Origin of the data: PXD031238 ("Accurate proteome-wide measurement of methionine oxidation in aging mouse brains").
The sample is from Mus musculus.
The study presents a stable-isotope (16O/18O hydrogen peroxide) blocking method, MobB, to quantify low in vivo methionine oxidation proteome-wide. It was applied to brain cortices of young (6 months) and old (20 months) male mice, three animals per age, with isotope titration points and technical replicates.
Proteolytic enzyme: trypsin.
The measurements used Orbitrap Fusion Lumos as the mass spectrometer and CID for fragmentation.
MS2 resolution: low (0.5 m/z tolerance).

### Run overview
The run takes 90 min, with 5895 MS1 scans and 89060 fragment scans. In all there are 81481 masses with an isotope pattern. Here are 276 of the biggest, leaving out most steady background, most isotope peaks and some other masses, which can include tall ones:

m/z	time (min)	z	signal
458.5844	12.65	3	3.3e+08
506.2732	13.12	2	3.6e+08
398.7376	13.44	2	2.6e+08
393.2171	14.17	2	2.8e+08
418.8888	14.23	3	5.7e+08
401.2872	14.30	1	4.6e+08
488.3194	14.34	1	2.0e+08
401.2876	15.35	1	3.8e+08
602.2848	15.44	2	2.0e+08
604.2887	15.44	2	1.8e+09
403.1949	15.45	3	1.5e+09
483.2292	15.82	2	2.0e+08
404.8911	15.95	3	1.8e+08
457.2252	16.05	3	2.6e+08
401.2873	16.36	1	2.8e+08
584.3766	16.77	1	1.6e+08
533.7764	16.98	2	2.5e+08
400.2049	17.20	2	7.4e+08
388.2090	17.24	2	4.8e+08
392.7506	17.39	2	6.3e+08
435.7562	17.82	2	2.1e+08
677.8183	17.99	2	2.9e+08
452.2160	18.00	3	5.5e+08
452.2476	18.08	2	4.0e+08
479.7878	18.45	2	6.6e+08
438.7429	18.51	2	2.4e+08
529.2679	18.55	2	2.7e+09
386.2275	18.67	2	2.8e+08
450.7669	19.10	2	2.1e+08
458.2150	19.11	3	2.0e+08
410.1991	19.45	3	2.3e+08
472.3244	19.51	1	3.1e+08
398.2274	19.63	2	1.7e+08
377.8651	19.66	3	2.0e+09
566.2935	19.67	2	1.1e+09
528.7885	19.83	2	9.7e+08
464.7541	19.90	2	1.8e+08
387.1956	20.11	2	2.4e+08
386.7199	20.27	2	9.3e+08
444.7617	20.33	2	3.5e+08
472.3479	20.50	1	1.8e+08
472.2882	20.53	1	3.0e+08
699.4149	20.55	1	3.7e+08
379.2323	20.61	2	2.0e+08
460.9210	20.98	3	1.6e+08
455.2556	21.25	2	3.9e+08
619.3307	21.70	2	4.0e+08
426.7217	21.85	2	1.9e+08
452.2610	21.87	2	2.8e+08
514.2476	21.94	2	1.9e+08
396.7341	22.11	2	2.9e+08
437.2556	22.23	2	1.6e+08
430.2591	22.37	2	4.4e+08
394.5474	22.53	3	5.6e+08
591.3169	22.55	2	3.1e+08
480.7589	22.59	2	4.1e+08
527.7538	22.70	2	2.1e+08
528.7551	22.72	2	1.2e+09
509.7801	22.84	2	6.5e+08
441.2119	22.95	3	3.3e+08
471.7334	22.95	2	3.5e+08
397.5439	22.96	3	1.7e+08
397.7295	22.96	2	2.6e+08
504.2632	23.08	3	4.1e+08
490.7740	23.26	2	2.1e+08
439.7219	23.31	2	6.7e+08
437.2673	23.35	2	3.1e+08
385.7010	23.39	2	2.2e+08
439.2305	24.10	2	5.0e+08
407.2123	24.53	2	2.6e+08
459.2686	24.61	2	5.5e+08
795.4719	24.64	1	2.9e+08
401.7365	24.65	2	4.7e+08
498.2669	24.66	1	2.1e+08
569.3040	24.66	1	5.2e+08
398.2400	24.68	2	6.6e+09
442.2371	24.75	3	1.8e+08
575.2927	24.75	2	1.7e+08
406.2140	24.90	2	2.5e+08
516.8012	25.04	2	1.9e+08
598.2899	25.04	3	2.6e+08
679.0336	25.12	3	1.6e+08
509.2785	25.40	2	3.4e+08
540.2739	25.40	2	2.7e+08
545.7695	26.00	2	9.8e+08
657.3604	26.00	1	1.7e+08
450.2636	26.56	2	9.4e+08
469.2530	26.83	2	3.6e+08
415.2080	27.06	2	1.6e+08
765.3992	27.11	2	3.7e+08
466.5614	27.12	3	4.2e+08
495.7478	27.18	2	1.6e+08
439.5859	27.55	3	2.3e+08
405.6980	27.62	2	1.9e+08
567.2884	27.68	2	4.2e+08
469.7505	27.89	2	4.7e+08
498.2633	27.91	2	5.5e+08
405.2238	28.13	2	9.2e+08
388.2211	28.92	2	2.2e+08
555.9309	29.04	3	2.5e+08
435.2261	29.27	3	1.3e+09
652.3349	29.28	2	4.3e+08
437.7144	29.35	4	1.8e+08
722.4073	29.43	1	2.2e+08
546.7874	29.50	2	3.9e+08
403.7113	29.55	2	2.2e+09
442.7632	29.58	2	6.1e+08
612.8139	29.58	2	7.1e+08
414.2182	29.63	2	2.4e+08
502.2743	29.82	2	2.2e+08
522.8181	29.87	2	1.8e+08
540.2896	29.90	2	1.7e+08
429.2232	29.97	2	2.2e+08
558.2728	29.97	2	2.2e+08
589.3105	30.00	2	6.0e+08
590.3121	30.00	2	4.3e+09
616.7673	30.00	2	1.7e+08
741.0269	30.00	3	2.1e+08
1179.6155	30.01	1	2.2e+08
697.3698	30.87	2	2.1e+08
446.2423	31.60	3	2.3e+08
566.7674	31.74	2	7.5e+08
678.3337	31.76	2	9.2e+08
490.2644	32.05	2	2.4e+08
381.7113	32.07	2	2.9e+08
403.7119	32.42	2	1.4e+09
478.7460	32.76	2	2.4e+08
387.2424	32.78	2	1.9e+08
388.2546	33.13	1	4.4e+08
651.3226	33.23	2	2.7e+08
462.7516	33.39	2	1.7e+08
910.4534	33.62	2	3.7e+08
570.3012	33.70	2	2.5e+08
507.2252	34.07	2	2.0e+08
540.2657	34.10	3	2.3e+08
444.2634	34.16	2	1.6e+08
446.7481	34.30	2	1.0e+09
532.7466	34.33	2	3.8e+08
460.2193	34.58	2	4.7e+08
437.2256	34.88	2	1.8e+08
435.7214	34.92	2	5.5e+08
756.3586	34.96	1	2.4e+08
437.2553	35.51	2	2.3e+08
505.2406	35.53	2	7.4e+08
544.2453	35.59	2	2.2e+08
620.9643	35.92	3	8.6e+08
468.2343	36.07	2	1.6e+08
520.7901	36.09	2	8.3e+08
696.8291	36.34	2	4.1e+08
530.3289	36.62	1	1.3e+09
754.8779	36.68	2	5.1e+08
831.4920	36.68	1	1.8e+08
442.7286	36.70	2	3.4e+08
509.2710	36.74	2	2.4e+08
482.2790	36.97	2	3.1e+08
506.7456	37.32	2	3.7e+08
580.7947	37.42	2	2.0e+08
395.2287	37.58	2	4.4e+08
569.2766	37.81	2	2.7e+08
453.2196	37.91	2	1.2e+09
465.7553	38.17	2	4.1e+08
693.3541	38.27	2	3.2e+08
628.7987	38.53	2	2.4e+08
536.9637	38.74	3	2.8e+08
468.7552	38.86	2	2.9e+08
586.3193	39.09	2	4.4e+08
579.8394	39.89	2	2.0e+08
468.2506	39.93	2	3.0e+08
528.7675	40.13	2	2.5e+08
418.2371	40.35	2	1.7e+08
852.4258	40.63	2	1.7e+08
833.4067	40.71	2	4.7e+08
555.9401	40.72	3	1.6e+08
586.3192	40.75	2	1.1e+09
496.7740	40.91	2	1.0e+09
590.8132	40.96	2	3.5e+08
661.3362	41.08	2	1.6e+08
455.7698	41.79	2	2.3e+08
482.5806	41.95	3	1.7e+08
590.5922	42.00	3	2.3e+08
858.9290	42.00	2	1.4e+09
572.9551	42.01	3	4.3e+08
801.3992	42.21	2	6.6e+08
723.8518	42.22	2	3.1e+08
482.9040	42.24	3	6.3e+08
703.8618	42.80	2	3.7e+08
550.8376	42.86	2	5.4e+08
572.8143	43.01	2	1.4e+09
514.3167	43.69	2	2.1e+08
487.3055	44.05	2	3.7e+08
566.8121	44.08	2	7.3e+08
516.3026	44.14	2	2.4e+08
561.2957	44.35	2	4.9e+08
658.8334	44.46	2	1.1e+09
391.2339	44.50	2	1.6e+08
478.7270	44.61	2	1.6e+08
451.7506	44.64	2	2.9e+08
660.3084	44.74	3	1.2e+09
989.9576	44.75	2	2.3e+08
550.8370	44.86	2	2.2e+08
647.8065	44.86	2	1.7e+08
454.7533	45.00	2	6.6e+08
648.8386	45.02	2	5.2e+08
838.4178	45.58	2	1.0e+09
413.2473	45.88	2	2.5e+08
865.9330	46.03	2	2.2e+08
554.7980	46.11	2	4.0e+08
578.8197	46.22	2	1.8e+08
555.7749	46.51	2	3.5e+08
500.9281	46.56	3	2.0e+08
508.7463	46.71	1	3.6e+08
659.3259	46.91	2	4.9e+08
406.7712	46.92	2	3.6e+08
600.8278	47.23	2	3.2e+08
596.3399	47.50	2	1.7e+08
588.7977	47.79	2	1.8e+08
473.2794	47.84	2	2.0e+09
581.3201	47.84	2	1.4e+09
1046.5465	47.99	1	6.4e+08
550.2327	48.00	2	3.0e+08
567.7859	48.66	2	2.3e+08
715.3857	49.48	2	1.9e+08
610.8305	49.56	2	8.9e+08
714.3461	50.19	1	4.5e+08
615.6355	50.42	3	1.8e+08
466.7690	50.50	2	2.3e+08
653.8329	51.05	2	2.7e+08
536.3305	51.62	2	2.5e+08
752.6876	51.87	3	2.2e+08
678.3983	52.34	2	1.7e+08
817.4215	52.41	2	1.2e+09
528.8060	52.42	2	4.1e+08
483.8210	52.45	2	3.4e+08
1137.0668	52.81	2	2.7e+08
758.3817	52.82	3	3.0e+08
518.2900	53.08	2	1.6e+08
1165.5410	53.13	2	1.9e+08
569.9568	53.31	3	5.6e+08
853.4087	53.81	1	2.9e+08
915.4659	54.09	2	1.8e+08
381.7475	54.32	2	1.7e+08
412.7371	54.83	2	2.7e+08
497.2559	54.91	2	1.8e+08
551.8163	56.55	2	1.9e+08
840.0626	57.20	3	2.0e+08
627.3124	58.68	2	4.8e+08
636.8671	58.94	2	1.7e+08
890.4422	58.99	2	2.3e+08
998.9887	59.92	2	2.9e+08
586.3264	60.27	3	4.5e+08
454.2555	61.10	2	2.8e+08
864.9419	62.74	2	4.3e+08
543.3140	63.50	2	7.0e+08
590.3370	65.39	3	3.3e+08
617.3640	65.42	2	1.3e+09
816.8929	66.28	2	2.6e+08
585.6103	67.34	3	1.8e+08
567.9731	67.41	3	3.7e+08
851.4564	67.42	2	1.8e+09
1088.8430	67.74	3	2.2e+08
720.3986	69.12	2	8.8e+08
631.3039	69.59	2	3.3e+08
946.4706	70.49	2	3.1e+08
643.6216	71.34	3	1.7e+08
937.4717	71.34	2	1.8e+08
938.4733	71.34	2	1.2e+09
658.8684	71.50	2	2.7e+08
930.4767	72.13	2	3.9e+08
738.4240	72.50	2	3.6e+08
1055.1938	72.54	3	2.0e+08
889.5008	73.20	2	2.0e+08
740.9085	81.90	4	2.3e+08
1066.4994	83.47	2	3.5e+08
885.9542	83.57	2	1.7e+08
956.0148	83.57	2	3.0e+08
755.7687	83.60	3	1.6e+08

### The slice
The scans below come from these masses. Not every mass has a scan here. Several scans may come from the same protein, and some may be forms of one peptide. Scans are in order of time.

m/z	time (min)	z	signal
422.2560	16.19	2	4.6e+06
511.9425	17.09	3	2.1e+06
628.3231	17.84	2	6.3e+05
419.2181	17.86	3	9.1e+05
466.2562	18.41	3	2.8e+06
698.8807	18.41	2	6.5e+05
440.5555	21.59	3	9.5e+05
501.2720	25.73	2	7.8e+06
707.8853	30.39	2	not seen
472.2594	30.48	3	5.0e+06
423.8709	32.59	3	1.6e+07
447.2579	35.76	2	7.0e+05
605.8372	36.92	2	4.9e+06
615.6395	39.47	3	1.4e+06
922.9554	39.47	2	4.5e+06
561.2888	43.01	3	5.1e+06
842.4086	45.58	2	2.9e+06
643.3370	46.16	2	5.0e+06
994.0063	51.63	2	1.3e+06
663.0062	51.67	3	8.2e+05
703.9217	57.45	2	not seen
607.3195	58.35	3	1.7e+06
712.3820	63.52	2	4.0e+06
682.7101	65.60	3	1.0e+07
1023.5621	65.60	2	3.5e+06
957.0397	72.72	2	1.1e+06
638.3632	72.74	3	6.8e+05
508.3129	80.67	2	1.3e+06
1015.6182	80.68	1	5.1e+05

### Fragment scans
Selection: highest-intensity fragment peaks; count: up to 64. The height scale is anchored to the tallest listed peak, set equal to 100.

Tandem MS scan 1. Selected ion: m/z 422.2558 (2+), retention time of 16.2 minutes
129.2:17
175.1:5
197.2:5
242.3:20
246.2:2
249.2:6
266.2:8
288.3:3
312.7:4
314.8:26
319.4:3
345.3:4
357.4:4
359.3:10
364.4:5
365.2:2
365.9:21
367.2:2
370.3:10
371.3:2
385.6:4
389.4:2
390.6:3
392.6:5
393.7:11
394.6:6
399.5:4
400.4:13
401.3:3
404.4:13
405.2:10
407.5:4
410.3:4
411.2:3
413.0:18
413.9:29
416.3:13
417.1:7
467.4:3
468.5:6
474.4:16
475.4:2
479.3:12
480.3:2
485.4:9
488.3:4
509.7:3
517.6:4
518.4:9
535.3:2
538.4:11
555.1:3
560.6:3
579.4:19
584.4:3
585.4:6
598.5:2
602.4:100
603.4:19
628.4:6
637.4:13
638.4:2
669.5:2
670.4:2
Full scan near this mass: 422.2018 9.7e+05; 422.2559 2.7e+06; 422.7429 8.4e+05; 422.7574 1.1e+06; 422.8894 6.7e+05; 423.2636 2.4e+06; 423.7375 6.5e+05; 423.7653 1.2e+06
Peaks accounted for: 175.1 -> y1, 246.2 -> y2, 359.3 -> y3, 474.4 -> y4, 602.4 -> y5, 365.9 -> y6^2, 242.3 -> b2, 370.3 -> b3, 485.4 -> b4, 598.5 -> b5, 669.5 -> b6, 584.4 -> y5-H2O, 585.4 -> y5-NH3, 467.4 -> b4-H2O, 371.3 -> b3 M+1, 475.4 -> y4 M+1, 603.4 -> y5 M+1
Candidate sequences:
* LKQDIAR (99%)

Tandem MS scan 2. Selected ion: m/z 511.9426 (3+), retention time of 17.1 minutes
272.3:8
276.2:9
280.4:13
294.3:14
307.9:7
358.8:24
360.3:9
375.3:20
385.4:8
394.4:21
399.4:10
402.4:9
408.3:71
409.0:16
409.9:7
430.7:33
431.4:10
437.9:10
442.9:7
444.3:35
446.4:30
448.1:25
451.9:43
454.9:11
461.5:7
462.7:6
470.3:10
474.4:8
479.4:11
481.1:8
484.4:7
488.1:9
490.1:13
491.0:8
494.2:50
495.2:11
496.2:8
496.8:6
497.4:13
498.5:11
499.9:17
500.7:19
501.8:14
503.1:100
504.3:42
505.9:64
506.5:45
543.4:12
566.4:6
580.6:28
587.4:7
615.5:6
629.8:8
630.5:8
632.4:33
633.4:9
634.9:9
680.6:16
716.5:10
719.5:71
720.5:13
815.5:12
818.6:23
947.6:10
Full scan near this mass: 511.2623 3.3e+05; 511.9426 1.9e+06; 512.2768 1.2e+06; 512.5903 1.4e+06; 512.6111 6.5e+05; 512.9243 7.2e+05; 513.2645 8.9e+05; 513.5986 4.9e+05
Peaks accounted for: 276.2 -> y2, 375.3 -> y3, 632.4 -> y5, 719.5 -> y6, 360.3 -> y6^2, 818.6 -> y7, 947.6 -> y8, 474.4 -> y8^2, 566.4 -> y10^2, 634.9 -> y11^2, 587.4 -> b5, 294.3 -> b5^2, 716.5 -> b6, 358.8 -> b6^2, 815.5 -> b7, 408.3 -> b7^2, 451.9 -> b8^2, 580.6 -> b10^2, 629.8 -> b11^2, 680.6 -> b12^2, 385.4 -> b3-H2O, 399.4 -> b7-H2O^2, 442.9 -> b8-H2O^2, 633.4 -> y5 M+1, 720.5 -> y6 M+1
Candidate sequences:
* HKHIAEVSQEVTR (99%)

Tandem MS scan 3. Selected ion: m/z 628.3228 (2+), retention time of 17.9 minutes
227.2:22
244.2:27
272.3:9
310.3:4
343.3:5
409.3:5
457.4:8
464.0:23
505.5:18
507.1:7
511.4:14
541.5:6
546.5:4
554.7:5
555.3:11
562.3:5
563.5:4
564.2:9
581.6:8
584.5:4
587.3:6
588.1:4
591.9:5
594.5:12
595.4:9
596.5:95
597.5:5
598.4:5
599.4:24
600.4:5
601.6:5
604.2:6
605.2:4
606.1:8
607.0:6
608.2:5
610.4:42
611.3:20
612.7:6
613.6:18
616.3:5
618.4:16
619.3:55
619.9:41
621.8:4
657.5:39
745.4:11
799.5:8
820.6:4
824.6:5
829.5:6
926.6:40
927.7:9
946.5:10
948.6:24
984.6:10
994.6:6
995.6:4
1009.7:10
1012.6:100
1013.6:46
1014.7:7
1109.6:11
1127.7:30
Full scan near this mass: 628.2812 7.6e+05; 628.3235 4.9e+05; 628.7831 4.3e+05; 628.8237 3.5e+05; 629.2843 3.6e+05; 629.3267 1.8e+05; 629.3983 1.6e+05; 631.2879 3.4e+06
Peaks accounted for: 272.3 -> y2, 657.5 -> y7, 829.5 -> y9, 926.6 -> y10, 464.0 -> y10^2, 1013.6 -> y11, 1127.7 -> y12, 599.4 -> b6, 984.6 -> b11, 1109.6 -> y12-H2O, 409.3 -> b4-H2O, 619.3 -> prec-H2O^2, 1014.7 -> y11 M+1
Candidate sequences:
* KNSPGN[+0.9840]GSALGPR (98%)

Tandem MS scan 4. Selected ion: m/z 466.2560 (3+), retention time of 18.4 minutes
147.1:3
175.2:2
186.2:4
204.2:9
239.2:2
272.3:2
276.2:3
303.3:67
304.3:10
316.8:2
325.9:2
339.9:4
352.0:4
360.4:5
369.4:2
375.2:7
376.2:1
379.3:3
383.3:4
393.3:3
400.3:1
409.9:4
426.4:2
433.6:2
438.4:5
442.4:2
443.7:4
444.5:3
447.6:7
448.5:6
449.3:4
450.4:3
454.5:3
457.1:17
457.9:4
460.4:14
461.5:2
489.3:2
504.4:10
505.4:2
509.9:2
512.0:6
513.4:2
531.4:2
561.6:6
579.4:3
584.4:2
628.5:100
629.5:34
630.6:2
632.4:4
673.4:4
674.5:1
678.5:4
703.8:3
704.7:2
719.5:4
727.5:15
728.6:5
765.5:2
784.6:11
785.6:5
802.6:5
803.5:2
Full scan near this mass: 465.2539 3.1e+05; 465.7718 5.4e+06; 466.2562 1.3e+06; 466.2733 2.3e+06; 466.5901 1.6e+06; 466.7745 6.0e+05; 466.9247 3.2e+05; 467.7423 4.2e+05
Against scan 2, the neutral mass is about 137.06 Da lighter. Recurring here: scan 2's y2, y3, y5, y6 and y6^2. Shifted by that mass, divided by the ion's charge: scan 2's b6 to 579.4 (b5 here), b7 to 678.5 (b6 here), b7^2 to 339.9 (b6^2 here), b8^2 to 383.3 (b7^2 here), b10^2 to 512.0 (b9^2 here).
Peaks accounted for: 276.2 -> y2, 375.2 -> y3, 504.4 -> y4, 632.4 -> y5, 719.5 -> y6, 360.4 -> y6^2, 409.9 -> y7^2, 379.3 -> b3, 579.4 -> b5, 678.5 -> b6, 339.9 -> b6^2, 765.5 -> b7, 383.3 -> b7^2, 512.0 -> b9^2, 460.4 -> prec-H2O^3, 376.2 -> y3 M+1, 505.4 -> y4 M+1
Candidate sequences:
* KHIAEVSQEVTR (99%)

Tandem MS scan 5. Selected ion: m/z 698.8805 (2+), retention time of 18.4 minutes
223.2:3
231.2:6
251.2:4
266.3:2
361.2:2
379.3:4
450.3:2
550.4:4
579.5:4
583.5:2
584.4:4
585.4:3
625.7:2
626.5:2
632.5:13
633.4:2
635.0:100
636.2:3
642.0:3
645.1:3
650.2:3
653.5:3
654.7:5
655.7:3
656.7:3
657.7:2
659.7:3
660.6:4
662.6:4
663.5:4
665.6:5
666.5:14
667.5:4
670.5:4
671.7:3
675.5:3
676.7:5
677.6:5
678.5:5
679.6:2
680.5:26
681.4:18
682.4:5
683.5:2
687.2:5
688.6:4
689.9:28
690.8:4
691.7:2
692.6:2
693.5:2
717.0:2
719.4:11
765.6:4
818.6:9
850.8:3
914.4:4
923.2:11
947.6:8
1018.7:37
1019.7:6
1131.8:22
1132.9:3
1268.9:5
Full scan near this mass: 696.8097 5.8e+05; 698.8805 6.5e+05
Same neutral mass as scan 4, in a different charge state and at about the same time. The peaks in common include that scan's b3, b5, b6, b7, y5 and y6.
Peaks accounted for: 632.5 -> y5, 719.4 -> y6, 818.6 -> y7, 947.6 -> y8, 1018.7 -> y9, 1131.8 -> y10, 1268.9 -> y11, 635.0 -> y11^2, 266.3 -> b2, 379.3 -> b3, 450.3 -> b4, 579.5 -> b5, 678.5 -> b6, 765.6 -> b7, 689.9 -> prec-H2O^2, 633.4 -> y5 M+1, 679.6 -> b6 M+1, 1019.7 -> y9 M+1, 1132.9 -> y10 M+1
Candidate sequences:
* KHIAEVSQEVTR (99%)

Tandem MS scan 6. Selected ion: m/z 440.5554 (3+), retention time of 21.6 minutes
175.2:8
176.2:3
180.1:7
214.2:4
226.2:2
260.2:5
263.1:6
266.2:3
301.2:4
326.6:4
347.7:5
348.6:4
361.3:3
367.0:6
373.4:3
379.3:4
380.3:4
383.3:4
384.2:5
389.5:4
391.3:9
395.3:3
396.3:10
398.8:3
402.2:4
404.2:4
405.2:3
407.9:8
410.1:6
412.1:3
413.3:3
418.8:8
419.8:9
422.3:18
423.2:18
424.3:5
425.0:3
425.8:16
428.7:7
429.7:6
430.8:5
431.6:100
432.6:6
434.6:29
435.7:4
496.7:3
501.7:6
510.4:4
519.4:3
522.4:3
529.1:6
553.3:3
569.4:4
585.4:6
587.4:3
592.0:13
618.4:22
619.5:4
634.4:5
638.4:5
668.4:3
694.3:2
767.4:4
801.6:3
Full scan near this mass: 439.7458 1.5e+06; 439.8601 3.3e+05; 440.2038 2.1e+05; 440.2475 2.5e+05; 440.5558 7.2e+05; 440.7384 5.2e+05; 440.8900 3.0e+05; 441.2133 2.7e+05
Peaks accounted for: 175.2 -> y1, 391.3 -> y3, 519.4 -> y4, 634.4 -> y5, 592.0 -> y10^2, 301.2 -> b2, 587.4 -> b5, 434.6 -> prec-H2O^3
Candidate sequences:
* HYQGTVDKLCR (90%)

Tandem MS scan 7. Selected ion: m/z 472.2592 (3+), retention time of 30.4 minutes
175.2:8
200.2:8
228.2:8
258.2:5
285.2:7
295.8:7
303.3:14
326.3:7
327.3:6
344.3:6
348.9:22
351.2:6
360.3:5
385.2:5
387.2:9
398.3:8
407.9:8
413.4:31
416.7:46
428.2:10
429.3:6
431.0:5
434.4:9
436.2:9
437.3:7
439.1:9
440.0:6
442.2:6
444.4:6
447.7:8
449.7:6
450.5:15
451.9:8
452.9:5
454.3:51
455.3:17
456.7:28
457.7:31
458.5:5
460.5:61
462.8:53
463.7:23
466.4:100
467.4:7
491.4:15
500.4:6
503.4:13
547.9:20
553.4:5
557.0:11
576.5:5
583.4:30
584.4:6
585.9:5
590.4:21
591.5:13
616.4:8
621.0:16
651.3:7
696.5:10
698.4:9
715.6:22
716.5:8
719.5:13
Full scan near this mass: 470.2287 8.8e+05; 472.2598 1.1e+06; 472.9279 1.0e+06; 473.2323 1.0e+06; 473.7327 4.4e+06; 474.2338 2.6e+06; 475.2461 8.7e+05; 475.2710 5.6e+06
Peaks accounted for: 175.2 -> y1, 303.3 -> y2, 503.4 -> y4, 590.4 -> y5, 719.5 -> y6, 360.3 -> y6^2, 416.7 -> y7^2, 258.2 -> b2, 387.2 -> b3, 583.4 -> b5, 696.5 -> b6, 348.9 -> b6^2, 413.4 -> b7^2, 500.4 -> b9^2, 557.0 -> b10^2, 285.2 -> y2-H2O, 398.3 -> y3-H2O, 491.4 -> b9-H2O^2, 547.9 -> b10-H2O^2, 621.0 -> b11^2 or y11-H2O^2, 584.4 -> b5 M+1
Candidate sequences:
* RTEPVLESSLQR (99%)

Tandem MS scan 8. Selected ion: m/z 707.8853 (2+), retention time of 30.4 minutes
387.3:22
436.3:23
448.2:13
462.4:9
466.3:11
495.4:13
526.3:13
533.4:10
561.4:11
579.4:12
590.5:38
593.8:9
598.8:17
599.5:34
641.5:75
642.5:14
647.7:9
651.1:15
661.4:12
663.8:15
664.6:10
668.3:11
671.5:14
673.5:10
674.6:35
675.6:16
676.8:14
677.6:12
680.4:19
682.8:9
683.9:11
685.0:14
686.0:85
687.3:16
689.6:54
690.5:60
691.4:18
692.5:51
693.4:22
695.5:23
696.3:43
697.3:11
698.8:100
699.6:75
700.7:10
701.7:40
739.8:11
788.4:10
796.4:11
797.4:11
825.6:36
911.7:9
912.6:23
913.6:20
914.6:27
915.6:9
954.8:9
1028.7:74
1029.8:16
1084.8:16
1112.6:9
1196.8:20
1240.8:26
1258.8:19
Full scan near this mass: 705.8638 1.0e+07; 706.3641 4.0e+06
Peaks accounted for: 590.5 -> y5, 1028.7 -> y9, 579.4 -> y10^2, 1258.8 -> y11, 387.3 -> b3, 825.6 -> b7, 912.6 -> b8, 1240.8 -> b11, 914.6 -> y8-NH3, 466.3 -> b4-H2O, 1084.8 -> a10, 698.8 -> prec-H2O^2, 915.6 -> y8-NH3 M+1, 1029.8 -> y9 M+1
Candidate sequences:
* RTEPVLESSLQR (99%)

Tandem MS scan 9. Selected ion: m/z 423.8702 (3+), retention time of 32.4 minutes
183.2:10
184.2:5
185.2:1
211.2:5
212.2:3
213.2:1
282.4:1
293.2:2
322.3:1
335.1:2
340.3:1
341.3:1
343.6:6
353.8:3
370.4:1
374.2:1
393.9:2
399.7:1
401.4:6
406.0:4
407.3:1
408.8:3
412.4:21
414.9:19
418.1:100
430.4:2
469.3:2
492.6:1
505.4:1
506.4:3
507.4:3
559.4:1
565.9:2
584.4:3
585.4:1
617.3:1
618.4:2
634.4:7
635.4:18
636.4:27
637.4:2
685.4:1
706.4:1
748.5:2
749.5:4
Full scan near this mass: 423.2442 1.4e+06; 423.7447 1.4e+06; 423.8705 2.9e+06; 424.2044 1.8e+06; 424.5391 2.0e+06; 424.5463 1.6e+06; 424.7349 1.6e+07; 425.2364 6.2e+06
Peaks accounted for: 469.3 -> y3, 584.4 -> y4, 401.4 -> b7^2, 418.1 -> prec-H2O^3
Candidate sequences:
* RQN[+0.9840]GQTDFFR (65%)
* RQ[+0.9840]NGQTDFFR (10%)
* something else (25%)
Same sequence; the site is what is uncertain.

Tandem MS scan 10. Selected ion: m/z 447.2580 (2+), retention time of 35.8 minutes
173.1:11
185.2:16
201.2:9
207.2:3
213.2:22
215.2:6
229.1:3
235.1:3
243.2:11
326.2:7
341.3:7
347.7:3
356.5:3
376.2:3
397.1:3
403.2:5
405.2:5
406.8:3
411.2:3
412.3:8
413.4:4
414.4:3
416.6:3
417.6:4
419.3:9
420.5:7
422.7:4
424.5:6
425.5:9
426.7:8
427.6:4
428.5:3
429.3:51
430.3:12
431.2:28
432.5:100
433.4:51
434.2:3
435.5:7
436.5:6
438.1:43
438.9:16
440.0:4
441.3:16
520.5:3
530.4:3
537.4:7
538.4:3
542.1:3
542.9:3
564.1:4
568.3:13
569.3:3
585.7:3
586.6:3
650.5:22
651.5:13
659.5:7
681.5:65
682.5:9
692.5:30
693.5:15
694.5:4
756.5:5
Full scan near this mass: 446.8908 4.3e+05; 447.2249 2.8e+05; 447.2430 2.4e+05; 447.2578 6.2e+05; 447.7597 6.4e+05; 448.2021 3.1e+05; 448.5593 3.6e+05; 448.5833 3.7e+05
Peaks accounted for: 405.2 -> y3, 568.3 -> y4, 681.5 -> y5, 213.2 -> b2, 326.2 -> b3, 185.2 -> a2, 438.1 -> prec-H2O^2, 569.3 -> y4 M+1, 682.5 -> y5 M+1
Candidate sequences:
* LVLYETR (60%)
* something else (40%)

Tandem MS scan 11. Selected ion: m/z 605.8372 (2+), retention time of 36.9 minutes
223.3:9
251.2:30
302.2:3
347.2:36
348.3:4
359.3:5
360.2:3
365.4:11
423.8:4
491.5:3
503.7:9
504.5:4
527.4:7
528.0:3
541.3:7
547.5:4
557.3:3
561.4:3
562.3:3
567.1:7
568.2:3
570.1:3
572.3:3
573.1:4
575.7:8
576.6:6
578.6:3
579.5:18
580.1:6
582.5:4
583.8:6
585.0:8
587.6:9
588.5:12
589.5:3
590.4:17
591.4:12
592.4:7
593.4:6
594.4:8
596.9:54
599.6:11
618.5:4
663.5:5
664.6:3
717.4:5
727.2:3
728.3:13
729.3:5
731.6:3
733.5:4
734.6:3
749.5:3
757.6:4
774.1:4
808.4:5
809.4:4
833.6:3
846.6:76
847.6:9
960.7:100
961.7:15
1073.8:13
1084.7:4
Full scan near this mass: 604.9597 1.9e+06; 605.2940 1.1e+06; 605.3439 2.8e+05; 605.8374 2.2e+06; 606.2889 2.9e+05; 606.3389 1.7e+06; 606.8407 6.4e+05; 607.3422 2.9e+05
Peaks accounted for: 579.5 -> y4, 749.5 -> y6, 846.6 -> y7, 960.7 -> y8, 1073.8 -> y9, 251.2 -> b2, 365.4 -> b3, 561.4 -> y4-H2O, 731.6 -> y6-H2O, 223.3 -> a2, 596.9 -> prec-H2O^2, 847.6 -> y7 M+1, 961.7 -> y8 M+1
Candidate sequences:
* HLNPGLQLYR (98%)

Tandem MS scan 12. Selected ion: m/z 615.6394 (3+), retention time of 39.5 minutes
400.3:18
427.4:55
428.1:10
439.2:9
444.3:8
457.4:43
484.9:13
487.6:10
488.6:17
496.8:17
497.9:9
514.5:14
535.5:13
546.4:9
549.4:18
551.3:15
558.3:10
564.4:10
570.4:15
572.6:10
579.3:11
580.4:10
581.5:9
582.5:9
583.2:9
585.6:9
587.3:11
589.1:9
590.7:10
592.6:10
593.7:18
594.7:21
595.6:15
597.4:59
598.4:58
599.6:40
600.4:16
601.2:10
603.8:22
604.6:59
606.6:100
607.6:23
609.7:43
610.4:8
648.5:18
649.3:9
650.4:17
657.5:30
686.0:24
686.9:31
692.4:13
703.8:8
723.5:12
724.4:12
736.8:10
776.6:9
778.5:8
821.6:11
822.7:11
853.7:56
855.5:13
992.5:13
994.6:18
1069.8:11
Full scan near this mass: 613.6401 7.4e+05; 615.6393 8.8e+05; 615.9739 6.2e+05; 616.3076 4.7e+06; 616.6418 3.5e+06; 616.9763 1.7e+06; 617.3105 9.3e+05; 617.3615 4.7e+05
Peaks accounted for: 400.3 -> y4, 457.4 -> y5, 570.4 -> y6, 657.5 -> y7, 853.7 -> y9, 427.4 -> y9^2, 484.9 -> y10^2, 1069.8 -> y11, 535.5 -> y11^2, 549.4 -> b5, 992.5 -> b9, 496.8 -> b9^2, 723.5 -> b14^2, 821.6 -> b16^2, 609.7 -> prec-H2O^3
Candidate sequences:
* M[+15.9949]SDAQVQTDPVSIGPVGK (99%)

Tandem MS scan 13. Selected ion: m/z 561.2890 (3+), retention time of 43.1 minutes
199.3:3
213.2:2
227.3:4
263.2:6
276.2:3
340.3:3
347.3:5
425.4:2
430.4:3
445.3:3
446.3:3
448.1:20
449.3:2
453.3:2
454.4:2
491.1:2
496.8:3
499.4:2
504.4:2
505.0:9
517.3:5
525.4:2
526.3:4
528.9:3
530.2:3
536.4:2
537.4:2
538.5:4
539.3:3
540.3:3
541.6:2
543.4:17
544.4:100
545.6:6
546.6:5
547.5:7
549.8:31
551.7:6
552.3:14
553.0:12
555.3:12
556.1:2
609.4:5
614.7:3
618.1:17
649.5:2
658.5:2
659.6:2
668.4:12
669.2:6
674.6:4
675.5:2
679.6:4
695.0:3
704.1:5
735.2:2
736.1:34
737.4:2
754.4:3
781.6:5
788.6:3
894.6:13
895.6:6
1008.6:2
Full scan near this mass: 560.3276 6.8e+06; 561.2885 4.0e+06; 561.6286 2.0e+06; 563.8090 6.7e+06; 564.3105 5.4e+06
Peaks accounted for: 276.2 -> y2, 347.3 -> y3, 674.6 -> y6, 788.6 -> y7, 894.6 -> b8, 1008.6 -> b9, 505.0 -> b9^2, 618.1 -> b11^2, 668.4 -> b12^2, 543.4 -> y5-H2O, 544.4 -> y5-NH3, 552.3 -> b10-H2O^2, 448.1 -> y4 or b8^2, 555.3 -> prec-H2O^3, 675.5 -> y6 M+1, 895.6 -> b8 M+1
Candidate sequences:
* QHEVEEAANILTATR (95%)

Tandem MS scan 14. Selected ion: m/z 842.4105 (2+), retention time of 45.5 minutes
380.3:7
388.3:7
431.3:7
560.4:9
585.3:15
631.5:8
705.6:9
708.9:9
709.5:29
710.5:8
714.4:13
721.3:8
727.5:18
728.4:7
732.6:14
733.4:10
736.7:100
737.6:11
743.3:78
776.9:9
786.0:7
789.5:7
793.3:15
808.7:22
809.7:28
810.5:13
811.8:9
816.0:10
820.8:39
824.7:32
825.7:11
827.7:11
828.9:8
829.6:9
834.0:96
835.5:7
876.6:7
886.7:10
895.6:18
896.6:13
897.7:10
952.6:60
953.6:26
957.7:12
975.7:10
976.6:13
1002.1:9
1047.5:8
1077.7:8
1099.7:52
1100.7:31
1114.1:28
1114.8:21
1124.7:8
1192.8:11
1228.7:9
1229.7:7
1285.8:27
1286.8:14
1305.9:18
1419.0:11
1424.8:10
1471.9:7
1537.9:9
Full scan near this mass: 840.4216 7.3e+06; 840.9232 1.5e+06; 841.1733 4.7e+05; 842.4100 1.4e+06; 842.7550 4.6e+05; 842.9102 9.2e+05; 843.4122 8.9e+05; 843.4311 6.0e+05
Peaks accounted for: 431.3 -> y4, 560.4 -> y5, 585.3 -> b6, 732.6 -> b7, 975.7 -> b10, 714.4 -> b7-H2O
Candidate sequences:
* VLGEGEFGSVM[+15.9949]EGNLK at M+2 (65%)
* something else (35%)

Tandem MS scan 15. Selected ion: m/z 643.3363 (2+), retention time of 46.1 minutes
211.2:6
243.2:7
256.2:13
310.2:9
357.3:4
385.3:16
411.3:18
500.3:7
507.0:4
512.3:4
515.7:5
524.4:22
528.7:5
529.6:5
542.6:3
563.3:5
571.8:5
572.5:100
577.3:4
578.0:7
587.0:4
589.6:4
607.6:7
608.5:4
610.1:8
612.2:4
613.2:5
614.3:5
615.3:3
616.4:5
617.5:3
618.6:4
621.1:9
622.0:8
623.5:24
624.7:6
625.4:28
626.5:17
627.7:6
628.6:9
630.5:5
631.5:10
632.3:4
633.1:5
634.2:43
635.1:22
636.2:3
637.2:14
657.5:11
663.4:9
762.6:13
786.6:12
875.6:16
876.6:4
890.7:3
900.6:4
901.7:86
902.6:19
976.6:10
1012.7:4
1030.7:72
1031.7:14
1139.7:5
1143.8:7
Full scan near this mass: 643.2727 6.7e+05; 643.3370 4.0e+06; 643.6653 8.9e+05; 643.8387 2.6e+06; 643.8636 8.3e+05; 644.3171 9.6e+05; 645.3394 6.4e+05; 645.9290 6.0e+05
Peaks accounted for: 310.2 -> y2, 411.3 -> y3, 524.4 -> y4, 623.5 -> y5, 786.6 -> y6, 901.7 -> y7, 1030.7 -> y8, 1143.8 -> y9, 572.5 -> y9^2, 256.2 -> b3, 385.3 -> b4, 500.3 -> b5, 663.4 -> b6, 762.6 -> b7, 875.6 -> b8, 976.6 -> b9, 1139.7 -> b10, 1012.7 -> y8-H2O, 357.3 -> a4, 634.2 -> prec-H2O^2, 876.6 -> b8 M+1, 902.6 -> y7 M+1, 1031.7 -> y8 M+1
Candidate sequences:
* AAIEN[+0.9840]YVLTYK (99%)

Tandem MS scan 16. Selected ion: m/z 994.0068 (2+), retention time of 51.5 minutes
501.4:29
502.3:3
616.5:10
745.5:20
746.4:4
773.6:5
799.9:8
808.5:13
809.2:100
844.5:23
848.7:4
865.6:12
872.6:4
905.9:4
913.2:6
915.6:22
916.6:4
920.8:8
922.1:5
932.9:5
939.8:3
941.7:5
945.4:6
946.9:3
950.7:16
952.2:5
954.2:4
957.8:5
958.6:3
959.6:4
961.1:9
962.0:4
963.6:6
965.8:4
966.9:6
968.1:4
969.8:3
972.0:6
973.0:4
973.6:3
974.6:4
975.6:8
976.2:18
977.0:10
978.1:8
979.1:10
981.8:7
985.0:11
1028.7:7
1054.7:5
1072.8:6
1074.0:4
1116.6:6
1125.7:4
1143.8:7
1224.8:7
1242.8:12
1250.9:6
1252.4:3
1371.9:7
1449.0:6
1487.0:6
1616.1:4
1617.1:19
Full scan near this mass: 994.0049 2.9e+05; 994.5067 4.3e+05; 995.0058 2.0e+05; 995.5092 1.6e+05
Peaks accounted for: 501.4 -> y4, 616.5 -> y5, 745.5 -> y6, 915.6 -> y8, 1028.7 -> y9, 844.5 -> y7 or b8, 985.0 -> prec-NH3^2, 502.3 -> y4 M+1, 746.4 -> y6 M+1, 916.6 -> y8 M+1
Candidate sequences:
* EQIPAGTM[+15.9949]LLAVEDPQTR at M+2 (65%)
* something else (35%)

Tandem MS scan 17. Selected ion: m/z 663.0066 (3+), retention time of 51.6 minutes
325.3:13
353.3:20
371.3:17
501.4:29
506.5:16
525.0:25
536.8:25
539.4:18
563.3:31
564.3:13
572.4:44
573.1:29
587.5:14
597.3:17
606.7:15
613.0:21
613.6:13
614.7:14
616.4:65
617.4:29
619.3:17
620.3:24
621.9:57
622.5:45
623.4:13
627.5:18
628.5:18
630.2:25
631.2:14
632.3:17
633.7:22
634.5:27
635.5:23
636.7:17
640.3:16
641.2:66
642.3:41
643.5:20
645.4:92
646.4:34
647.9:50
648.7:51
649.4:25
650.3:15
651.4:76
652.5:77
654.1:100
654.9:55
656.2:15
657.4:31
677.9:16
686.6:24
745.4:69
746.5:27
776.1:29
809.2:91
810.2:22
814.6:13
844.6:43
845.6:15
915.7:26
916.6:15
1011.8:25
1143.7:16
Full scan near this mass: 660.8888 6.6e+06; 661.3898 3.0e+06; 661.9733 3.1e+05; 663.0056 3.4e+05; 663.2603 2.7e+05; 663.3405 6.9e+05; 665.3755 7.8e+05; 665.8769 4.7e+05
Peaks accounted for: 501.4 -> y4, 616.4 -> y5, 745.4 -> y6, 844.6 -> y7, 915.7 -> y8, 371.3 -> b3, 539.4 -> b5, 353.3 -> b3-H2O, 617.4 -> y5 M+1, 746.5 -> y6 M+1, 845.6 -> y7 M+1, 916.6 -> y8 M+1
Candidate sequences:
* EQIPAGTM[+15.9949]LLAVEDPQTR at M+2 (70%)
* something else (30%)

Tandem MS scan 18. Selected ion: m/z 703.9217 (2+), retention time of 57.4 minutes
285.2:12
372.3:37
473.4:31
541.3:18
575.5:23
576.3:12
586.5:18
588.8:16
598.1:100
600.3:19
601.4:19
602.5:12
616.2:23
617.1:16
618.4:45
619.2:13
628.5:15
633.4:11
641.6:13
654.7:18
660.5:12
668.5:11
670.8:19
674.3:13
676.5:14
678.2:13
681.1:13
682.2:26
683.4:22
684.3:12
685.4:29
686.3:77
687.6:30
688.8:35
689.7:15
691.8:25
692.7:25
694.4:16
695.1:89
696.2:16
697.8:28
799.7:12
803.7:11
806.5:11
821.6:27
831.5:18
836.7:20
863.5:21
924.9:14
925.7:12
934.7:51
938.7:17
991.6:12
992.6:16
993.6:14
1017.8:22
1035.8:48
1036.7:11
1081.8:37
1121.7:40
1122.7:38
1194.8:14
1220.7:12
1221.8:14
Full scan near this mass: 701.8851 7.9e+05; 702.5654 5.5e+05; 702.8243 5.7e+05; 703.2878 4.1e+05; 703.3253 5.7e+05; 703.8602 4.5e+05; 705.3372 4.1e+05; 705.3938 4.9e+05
Peaks accounted for: 372.3 -> y3, 473.4 -> y4, 586.5 -> y5, 836.7 -> y7, 1081.8 -> y10, 1194.8 -> y11, 598.1 -> y11^2, 654.7 -> y12^2, 821.6 -> b8, 934.7 -> b9, 1035.8 -> b10, 1017.8 -> b10-H2O, 695.1 -> prec-H2O^2, 1036.7 -> b10 M+1
Candidate sequences:
* VLIGSTHILTPQK (99%)

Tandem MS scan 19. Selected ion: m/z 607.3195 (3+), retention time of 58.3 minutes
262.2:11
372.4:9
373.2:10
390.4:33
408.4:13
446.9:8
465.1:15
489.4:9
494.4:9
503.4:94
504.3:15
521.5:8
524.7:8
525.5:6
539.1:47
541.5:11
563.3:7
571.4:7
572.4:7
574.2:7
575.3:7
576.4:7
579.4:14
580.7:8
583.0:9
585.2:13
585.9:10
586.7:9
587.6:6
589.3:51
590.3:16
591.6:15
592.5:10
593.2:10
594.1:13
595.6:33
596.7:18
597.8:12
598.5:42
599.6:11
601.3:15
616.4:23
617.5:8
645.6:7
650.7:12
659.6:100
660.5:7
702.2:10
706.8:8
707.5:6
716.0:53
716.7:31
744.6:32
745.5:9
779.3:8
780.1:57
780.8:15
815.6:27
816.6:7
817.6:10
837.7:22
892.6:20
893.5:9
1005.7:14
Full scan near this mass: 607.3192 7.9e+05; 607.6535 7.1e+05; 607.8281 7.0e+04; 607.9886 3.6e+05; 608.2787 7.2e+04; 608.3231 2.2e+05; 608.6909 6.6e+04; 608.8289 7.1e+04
Peaks accounted for: 262.2 -> y2, 390.4 -> y3, 503.4 -> y4, 616.4 -> y5, 744.6 -> y6, 815.6 -> y7, 408.4 -> y7^2, 465.1 -> y8^2, 521.5 -> y9^2, 817.6 -> y14^2, 892.6 -> b8, 446.9 -> b8^2, 1005.7 -> b9, 539.1 -> b10^2, 659.6 -> b12^2, 716.0 -> b13^2, 780.1 -> b14^2, 837.7 -> b15^2, 494.4 -> b9-H2O^2, 594.1 -> b11-H2O^2, 504.3 -> y4 M+1, 617.5 -> y5 M+1, 745.5 -> y6 M+1, 816.6 -> y7 M+1, 893.5 -> b8 M+1
Candidate sequences:
* GEYKDN[+0.9840]ALLAQLIQDK (90%)

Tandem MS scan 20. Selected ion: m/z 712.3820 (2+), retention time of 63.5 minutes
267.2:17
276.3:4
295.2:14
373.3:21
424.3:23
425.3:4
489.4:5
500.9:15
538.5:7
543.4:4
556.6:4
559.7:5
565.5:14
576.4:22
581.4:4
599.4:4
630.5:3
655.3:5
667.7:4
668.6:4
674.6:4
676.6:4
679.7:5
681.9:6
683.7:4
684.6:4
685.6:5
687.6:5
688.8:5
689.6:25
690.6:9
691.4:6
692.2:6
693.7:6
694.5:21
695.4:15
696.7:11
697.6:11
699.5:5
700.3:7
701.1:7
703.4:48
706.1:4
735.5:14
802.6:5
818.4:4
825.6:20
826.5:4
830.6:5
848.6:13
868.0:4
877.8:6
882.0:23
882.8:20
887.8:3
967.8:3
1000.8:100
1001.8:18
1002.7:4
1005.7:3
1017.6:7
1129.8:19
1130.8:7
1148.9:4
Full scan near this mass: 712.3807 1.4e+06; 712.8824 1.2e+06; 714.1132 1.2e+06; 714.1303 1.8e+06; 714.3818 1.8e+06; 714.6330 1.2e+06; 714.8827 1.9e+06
Peaks accounted for: 276.3 -> y2, 489.4 -> y4, 576.4 -> y5, 689.6 -> y6, 802.6 -> y7, 1000.8 -> y9, 500.9 -> y9^2, 1129.8 -> y10, 565.5 -> y10^2, 295.2 -> b2, 424.3 -> b3, 735.5 -> b6, 848.6 -> b7, 1148.9 -> b10, 830.6 -> b7-H2O, 267.2 -> a2, 703.4 -> prec-H2O^2, 425.3 -> b3 M+1, 690.6 -> y6 M+1, 1001.8 -> y9 M+1
Candidate sequences:
* FFEPTLLSNVTR (99%)

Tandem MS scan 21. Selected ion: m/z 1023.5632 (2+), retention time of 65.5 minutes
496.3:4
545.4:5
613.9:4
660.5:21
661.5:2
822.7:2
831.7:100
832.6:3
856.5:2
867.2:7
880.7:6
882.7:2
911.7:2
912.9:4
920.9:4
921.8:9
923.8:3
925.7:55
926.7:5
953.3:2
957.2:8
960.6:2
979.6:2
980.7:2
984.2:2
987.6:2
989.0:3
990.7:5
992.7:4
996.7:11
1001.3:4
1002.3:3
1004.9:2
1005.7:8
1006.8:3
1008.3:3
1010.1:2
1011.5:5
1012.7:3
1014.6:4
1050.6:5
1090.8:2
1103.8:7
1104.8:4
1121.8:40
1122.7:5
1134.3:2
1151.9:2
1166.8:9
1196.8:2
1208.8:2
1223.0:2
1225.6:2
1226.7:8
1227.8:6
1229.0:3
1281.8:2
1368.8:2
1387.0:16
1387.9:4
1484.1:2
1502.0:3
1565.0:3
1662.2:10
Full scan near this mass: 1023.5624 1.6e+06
Peaks accounted for: 660.5 -> y6, 925.7 -> y9, 996.7 -> y10, 1166.8 -> y12, 1281.8 -> y13, 1565.0 -> y15, 1662.2 -> y16, 831.7 -> y16^2, 867.2 -> y17^2, 923.8 -> y18^2, 880.7 -> b8, 1050.6 -> b10, 1121.8 -> b11, 1387.0 -> b14, 1484.1 -> b15, 545.4 -> y5-H2O, 1103.8 -> b11-H2O, 1368.8 -> b14-H2O, 661.5 -> y6 M+1, 926.7 -> y9 M+1, 1122.7 -> b11 M+1, 1387.9 -> b14 M+1
Candidate sequences:
* VTLAPPWN[+0.9840]GLAPPAPPPPPR (98%)

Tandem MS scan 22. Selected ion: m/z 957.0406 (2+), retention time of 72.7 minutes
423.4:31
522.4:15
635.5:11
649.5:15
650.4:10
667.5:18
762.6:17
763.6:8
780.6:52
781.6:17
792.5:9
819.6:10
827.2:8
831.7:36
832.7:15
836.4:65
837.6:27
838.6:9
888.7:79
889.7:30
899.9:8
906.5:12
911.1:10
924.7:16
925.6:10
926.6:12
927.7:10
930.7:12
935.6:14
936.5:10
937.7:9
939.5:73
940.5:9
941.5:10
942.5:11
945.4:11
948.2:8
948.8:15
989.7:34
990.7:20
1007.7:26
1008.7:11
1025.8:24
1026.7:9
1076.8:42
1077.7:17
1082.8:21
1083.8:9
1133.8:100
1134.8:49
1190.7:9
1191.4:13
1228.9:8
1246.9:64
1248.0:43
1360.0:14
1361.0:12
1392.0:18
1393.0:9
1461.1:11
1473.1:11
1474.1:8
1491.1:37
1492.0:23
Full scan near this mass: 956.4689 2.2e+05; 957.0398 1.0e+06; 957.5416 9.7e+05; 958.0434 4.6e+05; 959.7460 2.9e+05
Peaks accounted for: 423.4 -> y3, 522.4 -> y4, 635.5 -> y5, 831.7 -> y7, 888.7 -> y8, 989.7 -> y9, 1076.8 -> y10, 1133.8 -> y11, 1246.9 -> y12, 1360.0 -> y13, 1461.1 -> y14, 836.4 -> y16^2, 667.5 -> b7, 780.6 -> b8, 837.6 -> b9, 924.7 -> b10, 1025.8 -> b11, 1082.8 -> b12, 1392.0 -> b15, 1491.1 -> b16, 1228.9 -> y12-H2O, 649.5 -> b7-H2O, 762.6 -> b8-H2O, 819.6 -> b9-H2O, 1007.7 -> b11-H2O, 1473.1 -> b16-H2O, 948.2 -> prec-H2O^2, 781.6 -> b8 M+1, 832.7 -> y7 M+1, 838.6 -> b9 M+1, 889.7 -> y8 M+1, 925.6 -> b10 M+1, 990.7 -> y9 M+1, 1026.7 -> b11 M+1, 1077.7 -> y10 M+1, 1083.8 -> b12 M+1, 1134.8 -> y11 M+1, 1248.0 -> y12 M+1, 1361.0 -> y13 M+1, 1393.0 -> b15 M+1, 1474.1 -> b16-H2O M+1, 1492.0 -> b16 M+1
Candidate sequences:
* GGQPLTILGSTGPVLVFEK (99%)

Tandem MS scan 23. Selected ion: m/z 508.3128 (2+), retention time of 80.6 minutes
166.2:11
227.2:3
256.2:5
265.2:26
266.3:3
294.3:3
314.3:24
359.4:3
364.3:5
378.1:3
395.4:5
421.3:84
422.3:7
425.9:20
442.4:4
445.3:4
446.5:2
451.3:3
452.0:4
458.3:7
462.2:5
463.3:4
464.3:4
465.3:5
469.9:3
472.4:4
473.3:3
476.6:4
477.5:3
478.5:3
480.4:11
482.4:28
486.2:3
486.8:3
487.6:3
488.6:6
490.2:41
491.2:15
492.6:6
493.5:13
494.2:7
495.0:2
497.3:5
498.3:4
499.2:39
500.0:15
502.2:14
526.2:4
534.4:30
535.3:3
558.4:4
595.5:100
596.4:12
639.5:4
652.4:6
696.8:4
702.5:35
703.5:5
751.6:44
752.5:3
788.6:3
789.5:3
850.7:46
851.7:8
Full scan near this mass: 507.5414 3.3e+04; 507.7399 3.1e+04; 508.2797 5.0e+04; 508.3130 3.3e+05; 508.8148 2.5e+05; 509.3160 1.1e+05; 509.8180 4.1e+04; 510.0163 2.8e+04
Peaks accounted for: 166.2 -> y1, 265.2 -> y2, 364.3 -> y3, 421.3 -> y4, 534.4 -> y5, 702.5 -> y7, 789.5 -> y8, 227.2 -> b2, 314.3 -> b3, 482.4 -> b5, 595.5 -> b6, 652.4 -> b7, 751.6 -> b8, 850.7 -> b9, 499.2 -> prec-H2O^2, 422.3 -> y4 M+1, 535.3 -> y5 M+1, 596.4 -> b6 M+1, 703.5 -> y7 M+1, 752.5 -> b8 M+1, 851.7 -> b9 M+1
Candidate sequences:
* LLSPALGVVF (99%)

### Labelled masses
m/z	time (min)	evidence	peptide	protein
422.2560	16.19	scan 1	LKQDIAR	Macf1
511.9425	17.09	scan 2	HKHIAEVSQEVTR	Stxbp1
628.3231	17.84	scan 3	KNSPGN[+0.9840]GSALGPR	Tnik
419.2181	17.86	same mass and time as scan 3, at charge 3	KNSPGN[+0.9840]GSALGPR	Tnik
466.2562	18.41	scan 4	KHIAEVSQEVTR	Stxbp1
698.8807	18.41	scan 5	KHIAEVSQEVTR	Stxbp1
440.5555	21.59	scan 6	HYQGTVDKLCR	Stxbp1
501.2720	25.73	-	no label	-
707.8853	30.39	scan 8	RTEPVLESSLQR	Tnik
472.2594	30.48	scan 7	RTEPVLESSLQR	Tnik
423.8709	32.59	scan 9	RQN[+0.9840]GQTDFFR (uncertain)	Tnr, if the peptide is right
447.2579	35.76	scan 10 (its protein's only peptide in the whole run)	LVLYETR (uncertain)	Fig4, if the peptide is right (rests on one peptide)
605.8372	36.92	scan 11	HLNPGLQLYR	Acap2
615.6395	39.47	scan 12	M[+15.9949]SDAQVQTDPVSIGPVGK	Bcas1
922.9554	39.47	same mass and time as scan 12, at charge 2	M[+15.9949]SDAQVQTDPVSIGPVGK	Bcas1
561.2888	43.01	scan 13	QHEVEEAANILTATR	Acap2
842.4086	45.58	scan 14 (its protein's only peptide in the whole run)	VLGEGEFGSVM[+15.9949]EGNLK at M+2 (uncertain)	Mertk, if the peptide is right (rests on one peptide)
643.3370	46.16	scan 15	AAIEN[+0.9840]YVLTYK	Tnr
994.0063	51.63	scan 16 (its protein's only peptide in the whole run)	EQIPAGTM[+15.9949]LLAVEDPQTR at M+2 (uncertain)	Fcsk, if the peptide is right (rests on one peptide)
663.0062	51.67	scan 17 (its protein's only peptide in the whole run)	EQIPAGTM[+15.9949]LLAVEDPQTR at M+2 (uncertain)	Fcsk, if the peptide is right (rests on one peptide)
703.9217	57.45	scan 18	VLIGSTHILTPQK	Stxbp1
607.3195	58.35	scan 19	GEYKDN[+0.9840]ALLAQLIQDK	Stxbp1
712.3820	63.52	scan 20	FFEPTLLSNVTR	Aldh5a1
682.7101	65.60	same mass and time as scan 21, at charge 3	VTLAPPWN[+0.9840]GLAPPAPPPPPR	Syngap1
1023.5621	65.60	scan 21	VTLAPPWN[+0.9840]GLAPPAPPPPPR	Syngap1
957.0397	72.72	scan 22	GGQPLTILGSTGPVLVFEK	Slc4a10
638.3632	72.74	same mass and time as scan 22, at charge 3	GGQPLTILGSTGPVLVFEK	Slc4a10
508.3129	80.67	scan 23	LLSPALGVVF	Map1s
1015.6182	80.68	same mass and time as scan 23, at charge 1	LLSPALGVVF	Map1s

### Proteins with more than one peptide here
- Scans 2, 4, 5, 6, 18 and 19: 5 peptides of Syntaxin-binding protein 1 (Stxbp1, O08599). These scans cover residues 193-208, 293-305, 357-367 and 565-577 of its 594 residues.
- Scans 3, 7 and 8: 2 peptides of Traf2 and NCK-interacting protein kinase (Tnik, P83510). These scans cover residues 657-669 and 684-695 of its 1323 residues.
- Scans 11 and 13: 2 peptides of Arf-GAP with coiled-coil, ANK repeat and PH domain-containing protein 2 (Acap2, Q6ZQK5). These scans cover residues 149-163 and 595-604 of its 770 residues.